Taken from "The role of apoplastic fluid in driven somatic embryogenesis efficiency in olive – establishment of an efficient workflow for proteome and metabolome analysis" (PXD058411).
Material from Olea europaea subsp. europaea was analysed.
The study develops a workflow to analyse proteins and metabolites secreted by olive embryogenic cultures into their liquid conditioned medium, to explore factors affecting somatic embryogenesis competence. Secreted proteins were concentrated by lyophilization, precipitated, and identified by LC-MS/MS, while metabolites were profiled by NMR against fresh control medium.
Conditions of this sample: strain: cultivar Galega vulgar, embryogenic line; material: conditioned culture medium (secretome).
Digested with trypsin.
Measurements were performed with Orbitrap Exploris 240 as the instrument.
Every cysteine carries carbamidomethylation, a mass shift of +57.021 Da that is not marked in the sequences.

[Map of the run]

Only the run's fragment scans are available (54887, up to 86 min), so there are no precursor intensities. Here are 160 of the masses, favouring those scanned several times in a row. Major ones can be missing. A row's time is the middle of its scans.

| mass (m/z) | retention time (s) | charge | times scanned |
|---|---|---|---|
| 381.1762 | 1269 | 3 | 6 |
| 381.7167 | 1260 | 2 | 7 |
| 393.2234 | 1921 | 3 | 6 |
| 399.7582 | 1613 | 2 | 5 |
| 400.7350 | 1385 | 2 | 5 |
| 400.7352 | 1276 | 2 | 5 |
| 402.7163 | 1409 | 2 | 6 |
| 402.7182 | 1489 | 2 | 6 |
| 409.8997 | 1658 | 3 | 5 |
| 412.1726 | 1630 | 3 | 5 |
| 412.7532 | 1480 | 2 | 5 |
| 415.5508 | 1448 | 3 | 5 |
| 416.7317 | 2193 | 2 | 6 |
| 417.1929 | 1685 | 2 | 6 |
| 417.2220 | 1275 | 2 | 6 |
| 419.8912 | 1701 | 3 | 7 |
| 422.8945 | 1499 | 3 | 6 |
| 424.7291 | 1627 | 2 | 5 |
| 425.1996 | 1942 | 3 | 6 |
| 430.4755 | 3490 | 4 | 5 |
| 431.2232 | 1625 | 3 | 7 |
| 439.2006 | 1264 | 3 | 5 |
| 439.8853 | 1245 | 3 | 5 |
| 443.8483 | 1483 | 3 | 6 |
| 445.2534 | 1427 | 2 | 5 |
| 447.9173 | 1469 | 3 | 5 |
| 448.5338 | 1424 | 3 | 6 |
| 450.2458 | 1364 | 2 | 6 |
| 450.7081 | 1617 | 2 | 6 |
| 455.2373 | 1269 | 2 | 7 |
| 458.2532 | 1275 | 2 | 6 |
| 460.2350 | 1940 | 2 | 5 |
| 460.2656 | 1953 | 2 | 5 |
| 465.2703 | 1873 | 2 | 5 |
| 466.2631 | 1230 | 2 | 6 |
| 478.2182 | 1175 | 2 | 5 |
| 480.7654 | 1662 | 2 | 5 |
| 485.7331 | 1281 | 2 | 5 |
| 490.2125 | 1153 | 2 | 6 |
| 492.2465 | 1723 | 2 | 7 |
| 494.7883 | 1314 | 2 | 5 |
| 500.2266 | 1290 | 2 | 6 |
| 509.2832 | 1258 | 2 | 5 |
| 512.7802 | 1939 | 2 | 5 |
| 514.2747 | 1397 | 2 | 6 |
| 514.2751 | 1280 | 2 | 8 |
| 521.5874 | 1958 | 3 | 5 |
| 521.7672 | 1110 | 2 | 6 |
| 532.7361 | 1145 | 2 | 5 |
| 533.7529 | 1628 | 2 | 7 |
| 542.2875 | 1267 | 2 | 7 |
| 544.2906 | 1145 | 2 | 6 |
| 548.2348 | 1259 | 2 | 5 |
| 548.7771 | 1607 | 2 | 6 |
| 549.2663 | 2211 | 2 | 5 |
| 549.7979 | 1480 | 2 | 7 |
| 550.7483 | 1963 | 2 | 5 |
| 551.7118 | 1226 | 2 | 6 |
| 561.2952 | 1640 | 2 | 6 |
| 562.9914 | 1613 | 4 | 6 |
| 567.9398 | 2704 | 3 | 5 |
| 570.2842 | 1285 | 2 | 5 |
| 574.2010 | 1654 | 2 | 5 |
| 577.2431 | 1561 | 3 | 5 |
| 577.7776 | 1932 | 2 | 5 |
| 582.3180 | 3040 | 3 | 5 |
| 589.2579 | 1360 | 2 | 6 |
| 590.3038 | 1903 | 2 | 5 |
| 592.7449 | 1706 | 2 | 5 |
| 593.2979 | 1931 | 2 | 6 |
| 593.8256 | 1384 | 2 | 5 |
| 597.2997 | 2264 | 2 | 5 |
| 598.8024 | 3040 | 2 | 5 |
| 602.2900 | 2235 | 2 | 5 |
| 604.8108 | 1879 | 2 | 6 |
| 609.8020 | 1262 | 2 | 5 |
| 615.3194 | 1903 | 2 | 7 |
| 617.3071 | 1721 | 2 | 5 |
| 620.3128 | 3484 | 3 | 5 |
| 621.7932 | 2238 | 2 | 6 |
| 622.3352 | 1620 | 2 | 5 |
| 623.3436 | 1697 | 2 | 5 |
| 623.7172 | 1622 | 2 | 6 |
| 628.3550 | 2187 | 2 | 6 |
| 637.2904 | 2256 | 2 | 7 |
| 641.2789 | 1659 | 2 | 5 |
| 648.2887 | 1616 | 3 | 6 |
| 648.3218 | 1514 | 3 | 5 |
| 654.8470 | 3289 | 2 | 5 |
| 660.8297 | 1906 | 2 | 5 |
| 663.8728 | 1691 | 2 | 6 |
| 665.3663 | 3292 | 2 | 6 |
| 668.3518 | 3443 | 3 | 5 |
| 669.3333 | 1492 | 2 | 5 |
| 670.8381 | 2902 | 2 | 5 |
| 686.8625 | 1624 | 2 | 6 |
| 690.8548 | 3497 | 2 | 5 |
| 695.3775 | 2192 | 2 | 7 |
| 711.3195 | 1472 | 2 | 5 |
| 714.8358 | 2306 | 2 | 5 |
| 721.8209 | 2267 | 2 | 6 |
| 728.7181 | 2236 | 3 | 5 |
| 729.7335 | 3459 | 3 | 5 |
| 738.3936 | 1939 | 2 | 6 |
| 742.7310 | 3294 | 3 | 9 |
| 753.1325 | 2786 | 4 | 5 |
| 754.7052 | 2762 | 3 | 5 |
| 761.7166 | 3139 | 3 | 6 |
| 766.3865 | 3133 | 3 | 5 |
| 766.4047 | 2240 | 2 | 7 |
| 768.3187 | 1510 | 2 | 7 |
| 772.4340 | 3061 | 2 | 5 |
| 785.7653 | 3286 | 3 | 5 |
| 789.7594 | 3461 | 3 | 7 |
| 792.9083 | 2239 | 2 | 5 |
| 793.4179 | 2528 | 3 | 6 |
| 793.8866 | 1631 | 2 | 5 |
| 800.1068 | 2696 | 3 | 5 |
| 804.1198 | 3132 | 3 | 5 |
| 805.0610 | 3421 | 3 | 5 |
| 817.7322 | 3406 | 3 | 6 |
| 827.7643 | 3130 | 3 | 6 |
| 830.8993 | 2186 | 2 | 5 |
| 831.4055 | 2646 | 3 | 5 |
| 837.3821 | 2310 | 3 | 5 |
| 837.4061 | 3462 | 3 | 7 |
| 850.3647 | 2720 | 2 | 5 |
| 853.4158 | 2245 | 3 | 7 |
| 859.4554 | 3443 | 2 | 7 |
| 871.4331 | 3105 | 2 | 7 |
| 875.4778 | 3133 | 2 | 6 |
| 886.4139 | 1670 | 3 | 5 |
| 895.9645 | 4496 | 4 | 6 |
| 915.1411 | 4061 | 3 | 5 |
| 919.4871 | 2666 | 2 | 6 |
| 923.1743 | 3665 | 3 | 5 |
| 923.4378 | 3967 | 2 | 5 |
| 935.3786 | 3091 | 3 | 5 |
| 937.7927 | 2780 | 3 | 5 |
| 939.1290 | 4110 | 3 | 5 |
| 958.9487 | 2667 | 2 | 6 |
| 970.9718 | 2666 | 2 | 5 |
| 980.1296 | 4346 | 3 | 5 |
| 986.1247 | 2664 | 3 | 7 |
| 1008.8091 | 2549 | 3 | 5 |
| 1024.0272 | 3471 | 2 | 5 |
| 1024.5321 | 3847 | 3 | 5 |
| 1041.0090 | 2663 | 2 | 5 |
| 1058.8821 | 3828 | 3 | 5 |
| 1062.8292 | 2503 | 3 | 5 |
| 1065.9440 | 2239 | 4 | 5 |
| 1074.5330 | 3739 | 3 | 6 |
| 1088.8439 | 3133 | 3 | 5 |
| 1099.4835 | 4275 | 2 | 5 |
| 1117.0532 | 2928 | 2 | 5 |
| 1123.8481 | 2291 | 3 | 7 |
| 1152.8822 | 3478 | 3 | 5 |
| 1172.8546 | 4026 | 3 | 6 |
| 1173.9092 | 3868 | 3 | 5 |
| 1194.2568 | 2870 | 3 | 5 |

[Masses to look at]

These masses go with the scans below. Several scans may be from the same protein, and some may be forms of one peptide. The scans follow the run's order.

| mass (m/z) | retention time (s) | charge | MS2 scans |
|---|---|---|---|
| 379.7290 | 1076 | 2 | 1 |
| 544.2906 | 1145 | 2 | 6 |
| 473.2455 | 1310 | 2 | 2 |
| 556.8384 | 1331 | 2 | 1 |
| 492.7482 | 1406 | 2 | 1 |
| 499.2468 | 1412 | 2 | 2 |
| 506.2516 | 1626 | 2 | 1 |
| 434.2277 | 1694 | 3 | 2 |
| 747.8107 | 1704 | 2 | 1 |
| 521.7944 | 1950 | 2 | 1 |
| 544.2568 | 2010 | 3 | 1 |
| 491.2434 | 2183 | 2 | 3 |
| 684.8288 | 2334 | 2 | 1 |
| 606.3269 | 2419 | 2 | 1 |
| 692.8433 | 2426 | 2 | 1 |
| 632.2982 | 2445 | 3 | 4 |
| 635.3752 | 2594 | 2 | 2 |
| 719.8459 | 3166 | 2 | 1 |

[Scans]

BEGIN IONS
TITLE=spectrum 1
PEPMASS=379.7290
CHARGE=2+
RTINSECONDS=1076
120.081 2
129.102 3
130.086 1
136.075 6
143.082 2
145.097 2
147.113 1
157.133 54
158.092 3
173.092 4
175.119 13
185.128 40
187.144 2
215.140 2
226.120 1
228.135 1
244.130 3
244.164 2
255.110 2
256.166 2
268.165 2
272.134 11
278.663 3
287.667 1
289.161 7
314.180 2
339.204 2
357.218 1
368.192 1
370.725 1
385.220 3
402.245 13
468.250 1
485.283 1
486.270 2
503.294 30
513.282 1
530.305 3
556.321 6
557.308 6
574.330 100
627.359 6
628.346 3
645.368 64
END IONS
Leading candidate: LAATLNR
How sure: near certain
Also possible: none found
Protein: Aspergillus nuclease S1 (OLEA9_A043491, A0A8S0UKN2)
Fragment assignments: 143.08 [internal-AA] | 145.10 [internal-AT-CO] | 157.13 [a2] | 158.09 [y1-NH3] | 173.09 [internal-AT] | 175.12 [y1] | 185.13 [b2] | 187.14 [internal-TL-CO] | 215.14 [internal-TL] | 226.12 [internal-AAT-H2O] | 228.14 [internal-LN] | 244.13 [internal-AAT] | 256.17 [b3] | 272.13 [y2-NH3] | 278.66 [y5-H2O++] | 287.67 [y5++] | 289.16 [y2] | 314.18 [y6-H2O++] | 339.20 [b4-H2O] | 370.73 [prec-H2O++] | 385.22 [y3-NH3] | 402.25 [y3] | 485.28 [y4-H2O] | 486.27 [y4-NH3] | 503.29 [y4] | 556.32 [y5-H2O] | 557.31 [y5-NH3] | 574.33 [y5] | 627.36 [y6-H2O] | 628.35 [y6-NH3] | 645.37 [y6]

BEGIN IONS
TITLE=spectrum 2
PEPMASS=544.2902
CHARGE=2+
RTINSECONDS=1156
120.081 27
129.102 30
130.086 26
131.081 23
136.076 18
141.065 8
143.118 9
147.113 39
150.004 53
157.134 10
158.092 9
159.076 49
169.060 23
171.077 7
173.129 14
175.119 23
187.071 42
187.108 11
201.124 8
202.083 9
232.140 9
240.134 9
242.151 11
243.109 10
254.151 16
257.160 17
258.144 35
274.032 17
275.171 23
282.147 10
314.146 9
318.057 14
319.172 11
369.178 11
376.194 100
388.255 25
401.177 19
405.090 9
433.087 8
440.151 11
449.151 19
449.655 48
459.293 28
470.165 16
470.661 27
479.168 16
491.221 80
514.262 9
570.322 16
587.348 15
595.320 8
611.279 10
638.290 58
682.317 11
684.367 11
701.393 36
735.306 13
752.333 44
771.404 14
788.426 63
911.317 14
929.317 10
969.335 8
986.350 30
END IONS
Leading candidate: EGLSNQALQK
How sure: near certain
Also possible: none found
Protein: PLASMODESMATA CALLOSE-BINDING PROTEIN 3-like (OLEA9_A045618, A0A8S0S1W6)
Fragment assignments: 129.10 [y1-H2O] | 130.09 [y1-NH3] | 147.11 [y1] | 159.08 [a2] | 169.06 [b2-H2O] | 187.07 [b2] | 257.16 [y2-H2O] | 258.14 [y2-NH3] | 275.17 [y2] | 282.15 [b3-H2O] | 314.15 [internal-NQA] | 369.18 [b4-H2O] | 388.26 [y3] | 401.18 [internal-SNQA] | 459.29 [y4] | 570.32 [y5-NH3] | 587.35 [y5] | 611.28 [b6-H2O] | 682.32 [b7-H2O] | 684.37 [y6-NH3] | 701.39 [y6] | 771.40 [y7-NH3] | 788.43 [y7]

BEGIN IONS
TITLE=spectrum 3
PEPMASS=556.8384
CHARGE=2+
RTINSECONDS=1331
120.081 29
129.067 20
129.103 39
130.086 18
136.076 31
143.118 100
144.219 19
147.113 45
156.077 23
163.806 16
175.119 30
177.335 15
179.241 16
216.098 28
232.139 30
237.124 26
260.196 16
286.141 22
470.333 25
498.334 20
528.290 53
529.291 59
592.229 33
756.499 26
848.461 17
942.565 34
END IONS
Leading candidate: GIDAGTKPILK
How sure: very likely
Also possible: none found
Protein: Carboxypeptidase (OLEA9_A092955, A0A8S0PGQ5)
Fragment assignments: 129.10 [y1-H2O] | 130.09 [y1-NH3] | 143.12 [a2] | 147.11 [y1] | 260.20 [y2] | 286.14 [b3] | 470.33 [y4] | 756.50 [y7] | 942.57 [y9]

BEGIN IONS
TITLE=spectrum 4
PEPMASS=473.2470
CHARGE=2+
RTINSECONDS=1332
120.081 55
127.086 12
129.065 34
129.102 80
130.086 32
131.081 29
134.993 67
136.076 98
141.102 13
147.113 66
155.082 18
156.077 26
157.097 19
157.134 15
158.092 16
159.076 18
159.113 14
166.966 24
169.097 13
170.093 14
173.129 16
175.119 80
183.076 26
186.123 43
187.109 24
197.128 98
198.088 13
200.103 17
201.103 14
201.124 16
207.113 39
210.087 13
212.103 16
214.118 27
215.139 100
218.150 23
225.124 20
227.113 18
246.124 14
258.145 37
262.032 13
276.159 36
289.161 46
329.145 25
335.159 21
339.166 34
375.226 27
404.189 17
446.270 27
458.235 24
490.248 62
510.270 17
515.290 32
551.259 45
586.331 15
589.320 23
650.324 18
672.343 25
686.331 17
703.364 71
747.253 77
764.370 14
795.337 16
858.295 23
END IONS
Leading candidate: EINVDVEK
How sure: near certain
Also possible: none found
Protein: Cannabidiolic acid synthase-like (OLEA9_A074244, A0A8S0S125)
Fragment assignments: 129.10 [y1-H2O] | 130.09 [y1-NH3] | 147.11 [y1] | 215.14 [a2] | 225.12 [b2-H2O] | 258.15 [y2-H2O] | 276.16 [y2] | 329.15 [internal-NVD] | 339.17 [b3-H2O] | 375.23 [y3] | 490.25 [y4] | 589.32 [y5] | 686.33 [y6-NH3] | 703.36 [y6]

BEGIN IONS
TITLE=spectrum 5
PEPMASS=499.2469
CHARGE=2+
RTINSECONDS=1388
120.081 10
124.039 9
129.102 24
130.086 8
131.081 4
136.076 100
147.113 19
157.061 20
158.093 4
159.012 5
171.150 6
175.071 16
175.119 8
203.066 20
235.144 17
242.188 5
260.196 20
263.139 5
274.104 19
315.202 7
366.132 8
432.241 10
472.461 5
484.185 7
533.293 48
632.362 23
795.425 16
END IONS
Leading candidate: SDYVTGDLK
How sure: near certain
Also possible: none found
Protein: a variant or close relative of Carboxypeptidase (OLEA9_A092955, A0A8S0PGQ5)
Fragment assignments: 129.10 [y1-H2O] | 130.09 [y1-NH3] | 136.08 [immonium Y] | 147.11 [y1] | 175.07 [a2] | 203.07 [b2] | 235.14 [internal-YV-CO] | 242.19 [y2-H2O] | 260.20 [y2] | 263.14 [internal-YV] | 274.10 [internal-TGD] | 366.13 [b3] | 432.24 [y4] | 533.29 [y5] | 632.36 [y6] | 795.43 [y7]

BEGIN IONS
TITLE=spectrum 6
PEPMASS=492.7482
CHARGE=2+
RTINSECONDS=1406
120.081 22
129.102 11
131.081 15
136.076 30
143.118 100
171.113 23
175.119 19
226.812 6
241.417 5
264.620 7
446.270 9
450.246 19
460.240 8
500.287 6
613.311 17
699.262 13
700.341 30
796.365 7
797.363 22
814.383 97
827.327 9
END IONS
Leading candidate: AVNSYFQR
How sure: near certain
Also possible: none found
Protein: PLASMODESMATA CALLOSE-BINDING PROTEIN 3-like (OLEA9_A045618, A0A8S0S1W6)
Fragment assignments: 120.08 [immonium F] | 136.08 [immonium Y] | 143.12 [a2] | 171.11 [b2] | 175.12 [y1] | 450.25 [y3] | 613.31 [y4] | 700.34 [y5] | 797.36 [y6-NH3] | 814.38 [y6]

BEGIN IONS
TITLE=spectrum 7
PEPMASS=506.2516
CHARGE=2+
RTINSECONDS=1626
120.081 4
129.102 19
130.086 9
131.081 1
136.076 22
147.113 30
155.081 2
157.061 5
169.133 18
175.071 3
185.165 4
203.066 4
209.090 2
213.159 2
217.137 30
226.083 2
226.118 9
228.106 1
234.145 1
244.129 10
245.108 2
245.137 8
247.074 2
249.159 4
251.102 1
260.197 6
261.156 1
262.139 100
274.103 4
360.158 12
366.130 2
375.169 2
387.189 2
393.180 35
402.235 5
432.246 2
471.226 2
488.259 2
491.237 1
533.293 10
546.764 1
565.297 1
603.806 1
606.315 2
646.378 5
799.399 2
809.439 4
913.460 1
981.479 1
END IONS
Leading candidate: SDYITGDLK
How sure: near certain
Also possible: none found
Protein: Carboxypeptidase (OLEA9_A092955, A0A8S0PGQ5)
Fragment assignments: 129.10 [y1-H2O] | 130.09 [y1-NH3] | 136.08 [immonium Y] | 147.11 [y1] | 175.07 [a2] | 203.07 [b2] | 260.20 [y2] | 274.10 [internal-TGD] | 366.13 [b3] | 387.19 [internal-ITGD] | 432.25 [y4] | 533.29 [y5] | 646.38 [y6] | 809.44 [y7]

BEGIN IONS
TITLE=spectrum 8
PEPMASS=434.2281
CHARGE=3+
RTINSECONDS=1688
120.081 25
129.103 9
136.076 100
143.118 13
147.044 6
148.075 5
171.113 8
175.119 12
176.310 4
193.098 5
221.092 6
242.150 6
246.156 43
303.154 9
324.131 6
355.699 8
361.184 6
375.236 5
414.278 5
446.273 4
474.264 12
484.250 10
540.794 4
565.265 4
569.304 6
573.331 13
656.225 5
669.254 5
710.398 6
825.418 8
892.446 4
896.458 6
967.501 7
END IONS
Leading candidate: YGLAADHVIDAR
How sure: near certain
Also possible: none found
Protein: Cannabidiolic acid synthase-like (OLEA9_A074244, A0A8S0S125)
Fragment assignments: 136.08 [immonium Y] | 143.12 [internal-GL-CO] | 171.11 [internal-GL] | 175.12 [y1] | 193.10 [a2] | 221.09 [b2] | 242.15 [internal-GLA] | 246.16 [y2] | 324.13 [internal-ADH] | 355.70 [y6++] | 361.18 [y3] | 474.26 [y4] | 484.25 [y9++] | 540.79 [y10++] | 569.30 [y11++] | 573.33 [y5] | 710.40 [y6] | 825.42 [y7] | 896.46 [y8] | 967.50 [y9]

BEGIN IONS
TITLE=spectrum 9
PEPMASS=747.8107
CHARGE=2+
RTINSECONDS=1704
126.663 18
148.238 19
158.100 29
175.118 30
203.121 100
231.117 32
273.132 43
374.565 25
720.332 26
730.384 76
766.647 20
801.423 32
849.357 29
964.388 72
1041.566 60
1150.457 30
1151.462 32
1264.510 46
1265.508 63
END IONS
Leading candidate: MVNWDEEEASER
How sure: very likely
Also possible: none found
Protein: Cannabidiolic acid synthase-like (OLEA9_A074244, A0A8S0S125)
Fragment assignments: 175.12 [y1] | 203.12 [a2] | 231.12 [b2] | 849.36 [y7] | 964.39 [y8] | 1150.46 [y9] | 1151.46 [y9 M+1] | 1264.51 [y10] | 1265.51 [y10 M+1]

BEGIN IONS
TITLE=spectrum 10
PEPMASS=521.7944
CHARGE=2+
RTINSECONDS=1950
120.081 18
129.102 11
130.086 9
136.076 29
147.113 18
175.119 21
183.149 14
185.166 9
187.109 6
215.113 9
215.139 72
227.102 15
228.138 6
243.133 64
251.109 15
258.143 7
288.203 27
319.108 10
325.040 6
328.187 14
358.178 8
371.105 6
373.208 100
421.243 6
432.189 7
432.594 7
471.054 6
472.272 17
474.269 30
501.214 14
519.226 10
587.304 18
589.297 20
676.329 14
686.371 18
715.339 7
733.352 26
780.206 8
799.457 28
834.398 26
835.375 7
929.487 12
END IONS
Leading candidate: LELVDVPEK selected as M+1
How sure: near certain
Also possible: none found
Protein: Cannabidiolic acid synthase-like (OLEA9_A074244, A0A8S0S125)
Fragment assignments: 129.10 [y1-H2O] | 130.09 [y1-NH3] | 147.11 [y1] | 215.14 [a2] | 227.10 [internal-PE] | 243.13 [b2] | 258.14 [y2-H2O] | 328.19 [internal-LVD] | 373.21 [y3] | 472.27 [y4] | 587.30 [y5] | 686.37 [y6] | 799.46 [y7]

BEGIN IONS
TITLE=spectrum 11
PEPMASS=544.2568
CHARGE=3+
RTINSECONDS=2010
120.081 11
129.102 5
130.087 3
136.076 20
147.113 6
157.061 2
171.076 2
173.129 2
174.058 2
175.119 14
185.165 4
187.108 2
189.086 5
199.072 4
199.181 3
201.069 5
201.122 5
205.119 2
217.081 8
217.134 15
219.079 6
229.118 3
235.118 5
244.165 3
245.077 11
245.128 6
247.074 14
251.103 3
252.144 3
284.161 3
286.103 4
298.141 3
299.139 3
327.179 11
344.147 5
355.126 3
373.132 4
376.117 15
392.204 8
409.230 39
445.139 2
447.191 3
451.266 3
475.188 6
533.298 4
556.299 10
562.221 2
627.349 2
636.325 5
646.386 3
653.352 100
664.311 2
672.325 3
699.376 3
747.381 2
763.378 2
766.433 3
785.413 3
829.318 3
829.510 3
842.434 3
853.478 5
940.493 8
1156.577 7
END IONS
Leading candidate: MDEVSESSIPFPHR
How sure: near certain
Also possible: none found
Protein: Cannabidiolic acid synthase-like (OLEA9_A074244, A0A8S0S125)
Fragment assignments: 120.08 [immonium F] | 173.13 [internal-SI-CO] | 175.12 [y1] | 187.11 [internal-VS] | 189.09 [internal-SE-CO] | 199.07 [internal-SE-H2O] | 201.12 [internal-SI] | 205.12 [y3++] | 217.08 [internal-SE] | 217.13 [internal-PF-CO] | 219.08 [a2] | 229.12 [internal-EV] | 235.12 [internal-PH] | 245.08 [internal-DE] | 245.13 [internal-PF] | 247.07 [b2] | 327.18 [y5++] | 344.15 [internal-DEV] | 376.12 [b3] | 392.20 [y3-NH3] | 409.23 [y3] | 447.19 [a4] | 475.19 [b4] | 556.30 [y4] | 562.22 [b5] | 636.33 [y5-NH3] | 653.35 [y5] | 766.43 [y6] | 940.49 [y8] | 1156.58 [y10]

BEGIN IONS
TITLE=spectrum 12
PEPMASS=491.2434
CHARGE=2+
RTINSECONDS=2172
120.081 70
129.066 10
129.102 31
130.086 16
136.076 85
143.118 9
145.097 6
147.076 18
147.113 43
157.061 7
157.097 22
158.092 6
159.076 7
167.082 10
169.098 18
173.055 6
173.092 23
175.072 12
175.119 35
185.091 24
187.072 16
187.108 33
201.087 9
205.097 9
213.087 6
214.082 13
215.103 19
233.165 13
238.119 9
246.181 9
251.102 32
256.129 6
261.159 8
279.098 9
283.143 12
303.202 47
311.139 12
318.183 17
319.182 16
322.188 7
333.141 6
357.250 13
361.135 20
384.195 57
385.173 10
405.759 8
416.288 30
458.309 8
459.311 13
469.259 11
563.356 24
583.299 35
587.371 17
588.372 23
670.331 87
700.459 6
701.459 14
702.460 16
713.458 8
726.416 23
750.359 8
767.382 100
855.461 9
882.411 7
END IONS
Leading candidate: VDPSNFFR
How sure: near certain
Also possible: none found
Protein: Cannabidiolic acid synthase-like (OLEA9_A074244, A0A8S0S125)
Fragment assignments: 120.08 [immonium F] | 158.09 [y1-NH3] | 175.12 [y1] | 187.11 [a2] | 215.10 [b2] | 322.19 [y2] | 384.20 [y6++] | 469.26 [y3] | 583.30 [y4] | 670.33 [y5] | 750.36 [y6-NH3] | 767.38 [y6] | 882.41 [y7]

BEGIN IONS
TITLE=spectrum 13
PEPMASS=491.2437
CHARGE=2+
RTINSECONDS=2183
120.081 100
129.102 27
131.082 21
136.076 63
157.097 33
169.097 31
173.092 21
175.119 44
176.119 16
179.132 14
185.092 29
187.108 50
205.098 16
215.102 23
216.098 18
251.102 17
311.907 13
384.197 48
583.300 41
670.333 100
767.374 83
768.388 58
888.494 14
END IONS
Same precursor as scan 12 and at about the same time. Shared peaks include that scan's b2, y1, y4, y5, y6 and y6++.
Leading candidate: VDPSNFFR
How sure: very likely
Also possible: none found
Protein: Cannabidiolic acid synthase-like (OLEA9_A074244, A0A8S0S125)
Fragment assignments: 120.08 [immonium F] | 157.10 [internal-PS-CO] | 175.12 [y1] | 185.09 [internal-PS] | 187.11 [a2] | 215.10 [b2] | 384.20 [y6++] | 583.30 [y4] | 670.33 [y5] | 767.37 [y6]

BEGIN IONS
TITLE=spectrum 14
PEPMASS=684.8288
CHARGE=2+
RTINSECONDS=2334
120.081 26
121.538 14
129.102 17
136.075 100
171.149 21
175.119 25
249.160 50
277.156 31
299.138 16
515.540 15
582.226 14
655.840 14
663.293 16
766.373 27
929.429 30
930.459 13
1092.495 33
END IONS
Leading candidate: LYYYFVESER
How sure: very likely
Also possible: none found
Protein: Carboxypeptidase (OLEA9_A092955, A0A8S0PGQ5)
Fragment assignments: 120.08 [immonium F] | 136.08 [immonium Y] | 175.12 [y1] | 249.16 [a2] | 277.16 [b2] | 766.37 [y6] | 929.43 [y7] | 1092.50 [y8]

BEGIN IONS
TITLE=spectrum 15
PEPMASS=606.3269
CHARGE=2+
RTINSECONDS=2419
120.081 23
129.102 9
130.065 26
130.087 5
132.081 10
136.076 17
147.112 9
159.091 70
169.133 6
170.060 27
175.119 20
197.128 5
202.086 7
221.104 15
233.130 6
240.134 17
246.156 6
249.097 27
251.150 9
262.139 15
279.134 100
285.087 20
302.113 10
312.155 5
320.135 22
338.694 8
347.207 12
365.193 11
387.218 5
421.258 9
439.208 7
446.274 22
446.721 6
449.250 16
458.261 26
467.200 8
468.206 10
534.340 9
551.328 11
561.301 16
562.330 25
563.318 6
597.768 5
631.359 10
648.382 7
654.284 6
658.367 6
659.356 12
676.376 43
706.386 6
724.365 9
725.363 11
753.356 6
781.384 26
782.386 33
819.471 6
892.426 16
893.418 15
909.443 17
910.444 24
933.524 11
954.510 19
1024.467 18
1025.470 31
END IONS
Leading candidate: GSLPTLHLNPY
How sure: toss-up
Also possible: none found
Protein: Carboxypeptidase (OLEA9_A092955, A0A8S0PGQ5), if the peptide is right
Fragment assignments: 136.08 [immonium Y] | 240.13 [b3-H2O] | 279.13 [y2] | 365.19 [internal-HLN] | 449.25 [internal-PTLH] | 562.33 [internal-PTLHL] | 676.38 [internal-PTLHLN] | 706.39 [b7] | 819.47 [b8] | 933.52 [b9] | 954.51 [y8]

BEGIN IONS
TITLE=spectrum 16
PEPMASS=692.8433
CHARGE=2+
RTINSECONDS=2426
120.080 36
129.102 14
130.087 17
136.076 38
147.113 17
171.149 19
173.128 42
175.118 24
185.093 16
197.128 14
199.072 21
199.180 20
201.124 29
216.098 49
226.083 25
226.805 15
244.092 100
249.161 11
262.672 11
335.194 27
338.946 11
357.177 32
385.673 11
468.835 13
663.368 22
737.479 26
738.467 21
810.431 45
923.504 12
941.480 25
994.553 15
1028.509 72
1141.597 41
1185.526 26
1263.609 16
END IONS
Leading candidate: NELSMFSQLSTK
How sure: near certain
Also possible: none found
Protein: Aspartyl protease family At5g10770-like (OLEA9_A078609, A0A8S0VH13)
Fragment assignments: 120.08 [immonium F] | 129.10 [y1-H2O] | 130.09 [y1-NH3] | 147.11 [y1] | 173.13 [internal-LS-CO] | 201.12 [internal-LS] | 216.10 [a2] | 226.08 [b2-H2O] | 244.09 [b2] | 335.19 [y3] | 357.18 [b3] | 663.37 [y6] | 810.43 [y7] | 941.48 [y8] | 1028.51 [y9] | 1141.60 [y10]

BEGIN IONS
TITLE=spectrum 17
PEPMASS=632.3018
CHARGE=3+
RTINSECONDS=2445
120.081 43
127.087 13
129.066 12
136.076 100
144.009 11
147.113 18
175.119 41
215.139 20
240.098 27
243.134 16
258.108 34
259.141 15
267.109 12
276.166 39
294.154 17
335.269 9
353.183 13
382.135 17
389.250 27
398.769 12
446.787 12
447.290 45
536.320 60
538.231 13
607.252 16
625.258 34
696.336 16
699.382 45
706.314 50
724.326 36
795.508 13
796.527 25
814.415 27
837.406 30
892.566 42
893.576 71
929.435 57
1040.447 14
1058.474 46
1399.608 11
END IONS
Leading candidate: GVHEDSVLEDDYFLTR
How sure: near certain
Also possible: none found
Protein: Aspergillus nuclease S1 (OLEA9_A043491, A0A8S0UKN2)
Fragment assignments: 120.08 [immonium F] | 136.08 [immonium Y] | 175.12 [y1] | 215.14 [internal-LT] | 243.13 [internal-LE] | 259.14 [y2-NH3] | 267.11 [internal-HE] | 276.17 [y2] | 294.15 [b3] | 382.14 [internal-HED] | 389.25 [y3] | 536.32 [y4] | 538.23 [b5] | 607.25 [b6-H2O] | 625.26 [b6] | 699.38 [y5] | 706.31 [b7-H2O] | 724.33 [b7] | 814.42 [y6] | 837.41 [b8] | 929.44 [y7] | 1058.47 [y8]

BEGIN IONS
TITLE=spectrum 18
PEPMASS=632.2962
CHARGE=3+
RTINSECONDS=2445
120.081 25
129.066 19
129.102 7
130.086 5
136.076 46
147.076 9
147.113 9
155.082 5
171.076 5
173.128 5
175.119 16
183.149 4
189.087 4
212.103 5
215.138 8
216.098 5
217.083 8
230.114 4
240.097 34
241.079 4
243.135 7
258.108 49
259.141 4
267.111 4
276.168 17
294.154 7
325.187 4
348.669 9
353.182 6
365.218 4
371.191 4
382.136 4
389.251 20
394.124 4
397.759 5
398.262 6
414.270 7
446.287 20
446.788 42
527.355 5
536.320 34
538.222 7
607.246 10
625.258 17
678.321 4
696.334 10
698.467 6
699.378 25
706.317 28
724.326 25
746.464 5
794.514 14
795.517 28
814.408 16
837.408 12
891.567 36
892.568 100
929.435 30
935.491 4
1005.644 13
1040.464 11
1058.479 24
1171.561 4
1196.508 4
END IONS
Same precursor as scan 17 and at about the same time. The peaks in common include that scan's y1, y2, y3, y4, y5, y6, y7 and y8.
Leading candidate: GVHEDSVLEDDYFLTR
How sure: near certain
Also possible: none found
Protein: Aspergillus nuclease S1 (OLEA9_A043491, A0A8S0UKN2)
Fragment assignments: 120.08 [immonium F] | 129.10 [a2] | 136.08 [immonium Y] | 175.12 [y1] | 212.10 [b4++] | 215.14 [internal-LT] | 243.14 [internal-LE] | 259.14 [y2-NH3] | 267.11 [internal-HE] | 276.17 [y2] | 294.15 [b3] | 382.14 [internal-HED] | 389.25 [y3] | 394.12 [internal-DDY] | 536.32 [y4] | 538.22 [b5] | 607.25 [b6-H2O] | 625.26 [b6] | 696.33 [a7] | 699.38 [y5] | 706.32 [b7-H2O] | 724.33 [b7] | 814.41 [y6] | 837.41 [b8] | 929.44 [y7] | 1040.46 [y8-H2O] | 1058.48 [y8] | 1171.56 [y9] | 1196.51 [b11]
Another precursor seems to contribute: EQLPPGILGPIK [z=2] - 147.11 [y1] | 258.11 [b2] | 371.19 [b3] | 414.27 [y4] | 527.36 [y5] | 794.51 [y8] | 891.57 [y9]

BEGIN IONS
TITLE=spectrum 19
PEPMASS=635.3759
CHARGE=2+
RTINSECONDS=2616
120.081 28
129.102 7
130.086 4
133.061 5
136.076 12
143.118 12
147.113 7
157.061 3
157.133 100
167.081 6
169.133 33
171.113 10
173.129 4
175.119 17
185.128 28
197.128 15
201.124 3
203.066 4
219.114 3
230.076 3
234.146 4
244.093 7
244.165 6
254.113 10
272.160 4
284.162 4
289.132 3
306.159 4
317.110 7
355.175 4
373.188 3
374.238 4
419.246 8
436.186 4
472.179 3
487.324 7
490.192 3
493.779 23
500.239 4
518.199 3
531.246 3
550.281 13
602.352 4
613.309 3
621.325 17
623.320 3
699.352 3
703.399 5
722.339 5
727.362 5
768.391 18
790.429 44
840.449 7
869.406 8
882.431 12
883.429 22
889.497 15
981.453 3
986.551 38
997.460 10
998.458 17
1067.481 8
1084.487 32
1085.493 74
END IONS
Leading candidate: not identified

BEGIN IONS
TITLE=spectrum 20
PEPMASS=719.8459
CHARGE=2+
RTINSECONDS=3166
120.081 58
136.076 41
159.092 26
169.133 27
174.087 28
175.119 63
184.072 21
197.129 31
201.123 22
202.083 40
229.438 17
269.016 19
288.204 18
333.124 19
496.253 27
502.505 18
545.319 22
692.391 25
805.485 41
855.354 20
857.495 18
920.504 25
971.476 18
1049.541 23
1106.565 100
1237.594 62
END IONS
Leading candidate: NSMGEDLFWAIR
How sure: near certain
Also possible: none found
Protein: Cannabidiolic acid synthase-like (OLEA9_A074244, A0A8S0S125)
Fragment assignments: 120.08 [immonium F] | 159.09 [immonium W] | 174.09 [a2] | 175.12 [y1] | 184.07 [b2-H2O] | 202.08 [b2] | 288.20 [y2] | 333.12 [b3] | 545.32 [y4] | 692.39 [y5] | 805.49 [y6] | 920.50 [y7] | 1049.54 [y8] | 1106.57 [y9] | 1237.59 [y10]

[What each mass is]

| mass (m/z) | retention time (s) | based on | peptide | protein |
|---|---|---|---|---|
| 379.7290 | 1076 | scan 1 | LAATLNR | Aspergillus nuclease S1 (A0A8S0UKN2) |
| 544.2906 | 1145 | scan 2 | EGLSNQALQK | PLASMODESMATA CALLOSE-BINDING PROTEIN 3-like (A0A8S0S1W6) |
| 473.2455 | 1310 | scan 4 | EINVDVEK | Cannabidiolic acid synthase-like (A0A8S0S125) |
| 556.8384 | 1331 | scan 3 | GIDAGTKPILK | Carboxypeptidase (A0A8S0PGQ5) |
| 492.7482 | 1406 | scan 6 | AVNSYFQR | PLASMODESMATA CALLOSE-BINDING PROTEIN 3-like (A0A8S0S1W6) |
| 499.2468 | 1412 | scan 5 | SDYVTGDLK | a variant or close relative of Carboxypeptidase (A0A8S0PGQ5) |
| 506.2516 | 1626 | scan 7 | SDYITGDLK | Carboxypeptidase (A0A8S0PGQ5) |
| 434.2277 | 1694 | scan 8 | YGLAADHVIDAR | Cannabidiolic acid synthase-like (A0A8S0S125) |
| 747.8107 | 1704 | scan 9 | MVNWDEEEASER | Cannabidiolic acid synthase-like (A0A8S0S125) |
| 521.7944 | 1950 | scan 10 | LELVDVPEK selected as M+1 | Cannabidiolic acid synthase-like (A0A8S0S125) |
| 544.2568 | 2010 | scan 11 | MDEVSESSIPFPHR | Cannabidiolic acid synthase-like (A0A8S0S125) |
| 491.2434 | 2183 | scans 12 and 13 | VDPSNFFR | Cannabidiolic acid synthase-like (A0A8S0S125) |
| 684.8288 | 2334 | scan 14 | LYYYFVESER | Carboxypeptidase (A0A8S0PGQ5) |
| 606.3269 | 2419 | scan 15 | GSLPTLHLNPY (uncertain) | Carboxypeptidase (A0A8S0PGQ5), if the peptide is right |
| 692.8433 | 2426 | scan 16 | NELSMFSQLSTK | Aspartyl protease family At5g10770-like (A0A8S0VH13) |
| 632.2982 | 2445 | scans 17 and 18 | GVHEDSVLEDDYFLTR | Aspergillus nuclease S1 (A0A8S0UKN2) |
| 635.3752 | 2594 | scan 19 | not assigned | - |
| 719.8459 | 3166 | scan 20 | NSMGEDLFWAIR | Cannabidiolic acid synthase-like (A0A8S0S125) |

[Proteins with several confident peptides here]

- Scans 1, 17 and 18: 2 peptides of Aspergillus nuclease S1 (OLEA9_A043491, A0A8S0UKN2). These scans cover residues 245-260 and 275-281 of its 284 residues.
- Scans 2 and 6: 2 peptides of PLASMODESMATA CALLOSE-BINDING PROTEIN 3-like (OLEA9_A045618, A0A8S0S1W6). These scans cover residues 28-37 and 71-78 of its 186 residues.
- Scans 3, 5, 7 and 14: 4 peptides of Carboxypeptidase (OLEA9_A092955, A0A8S0PGQ5) or of its close relatives. Scan 15 may belong here too.
- Scans 4, 8, 9, 10, 11, 12, 13 and 20: 7 peptides of Cannabidiolic acid synthase-like (OLEA9_A074244, A0A8S0S125). These scans cover residues 135-142, 195-206, 218-229, 244-252, 412-425, 435-446 and 513-520 of its 552 residues.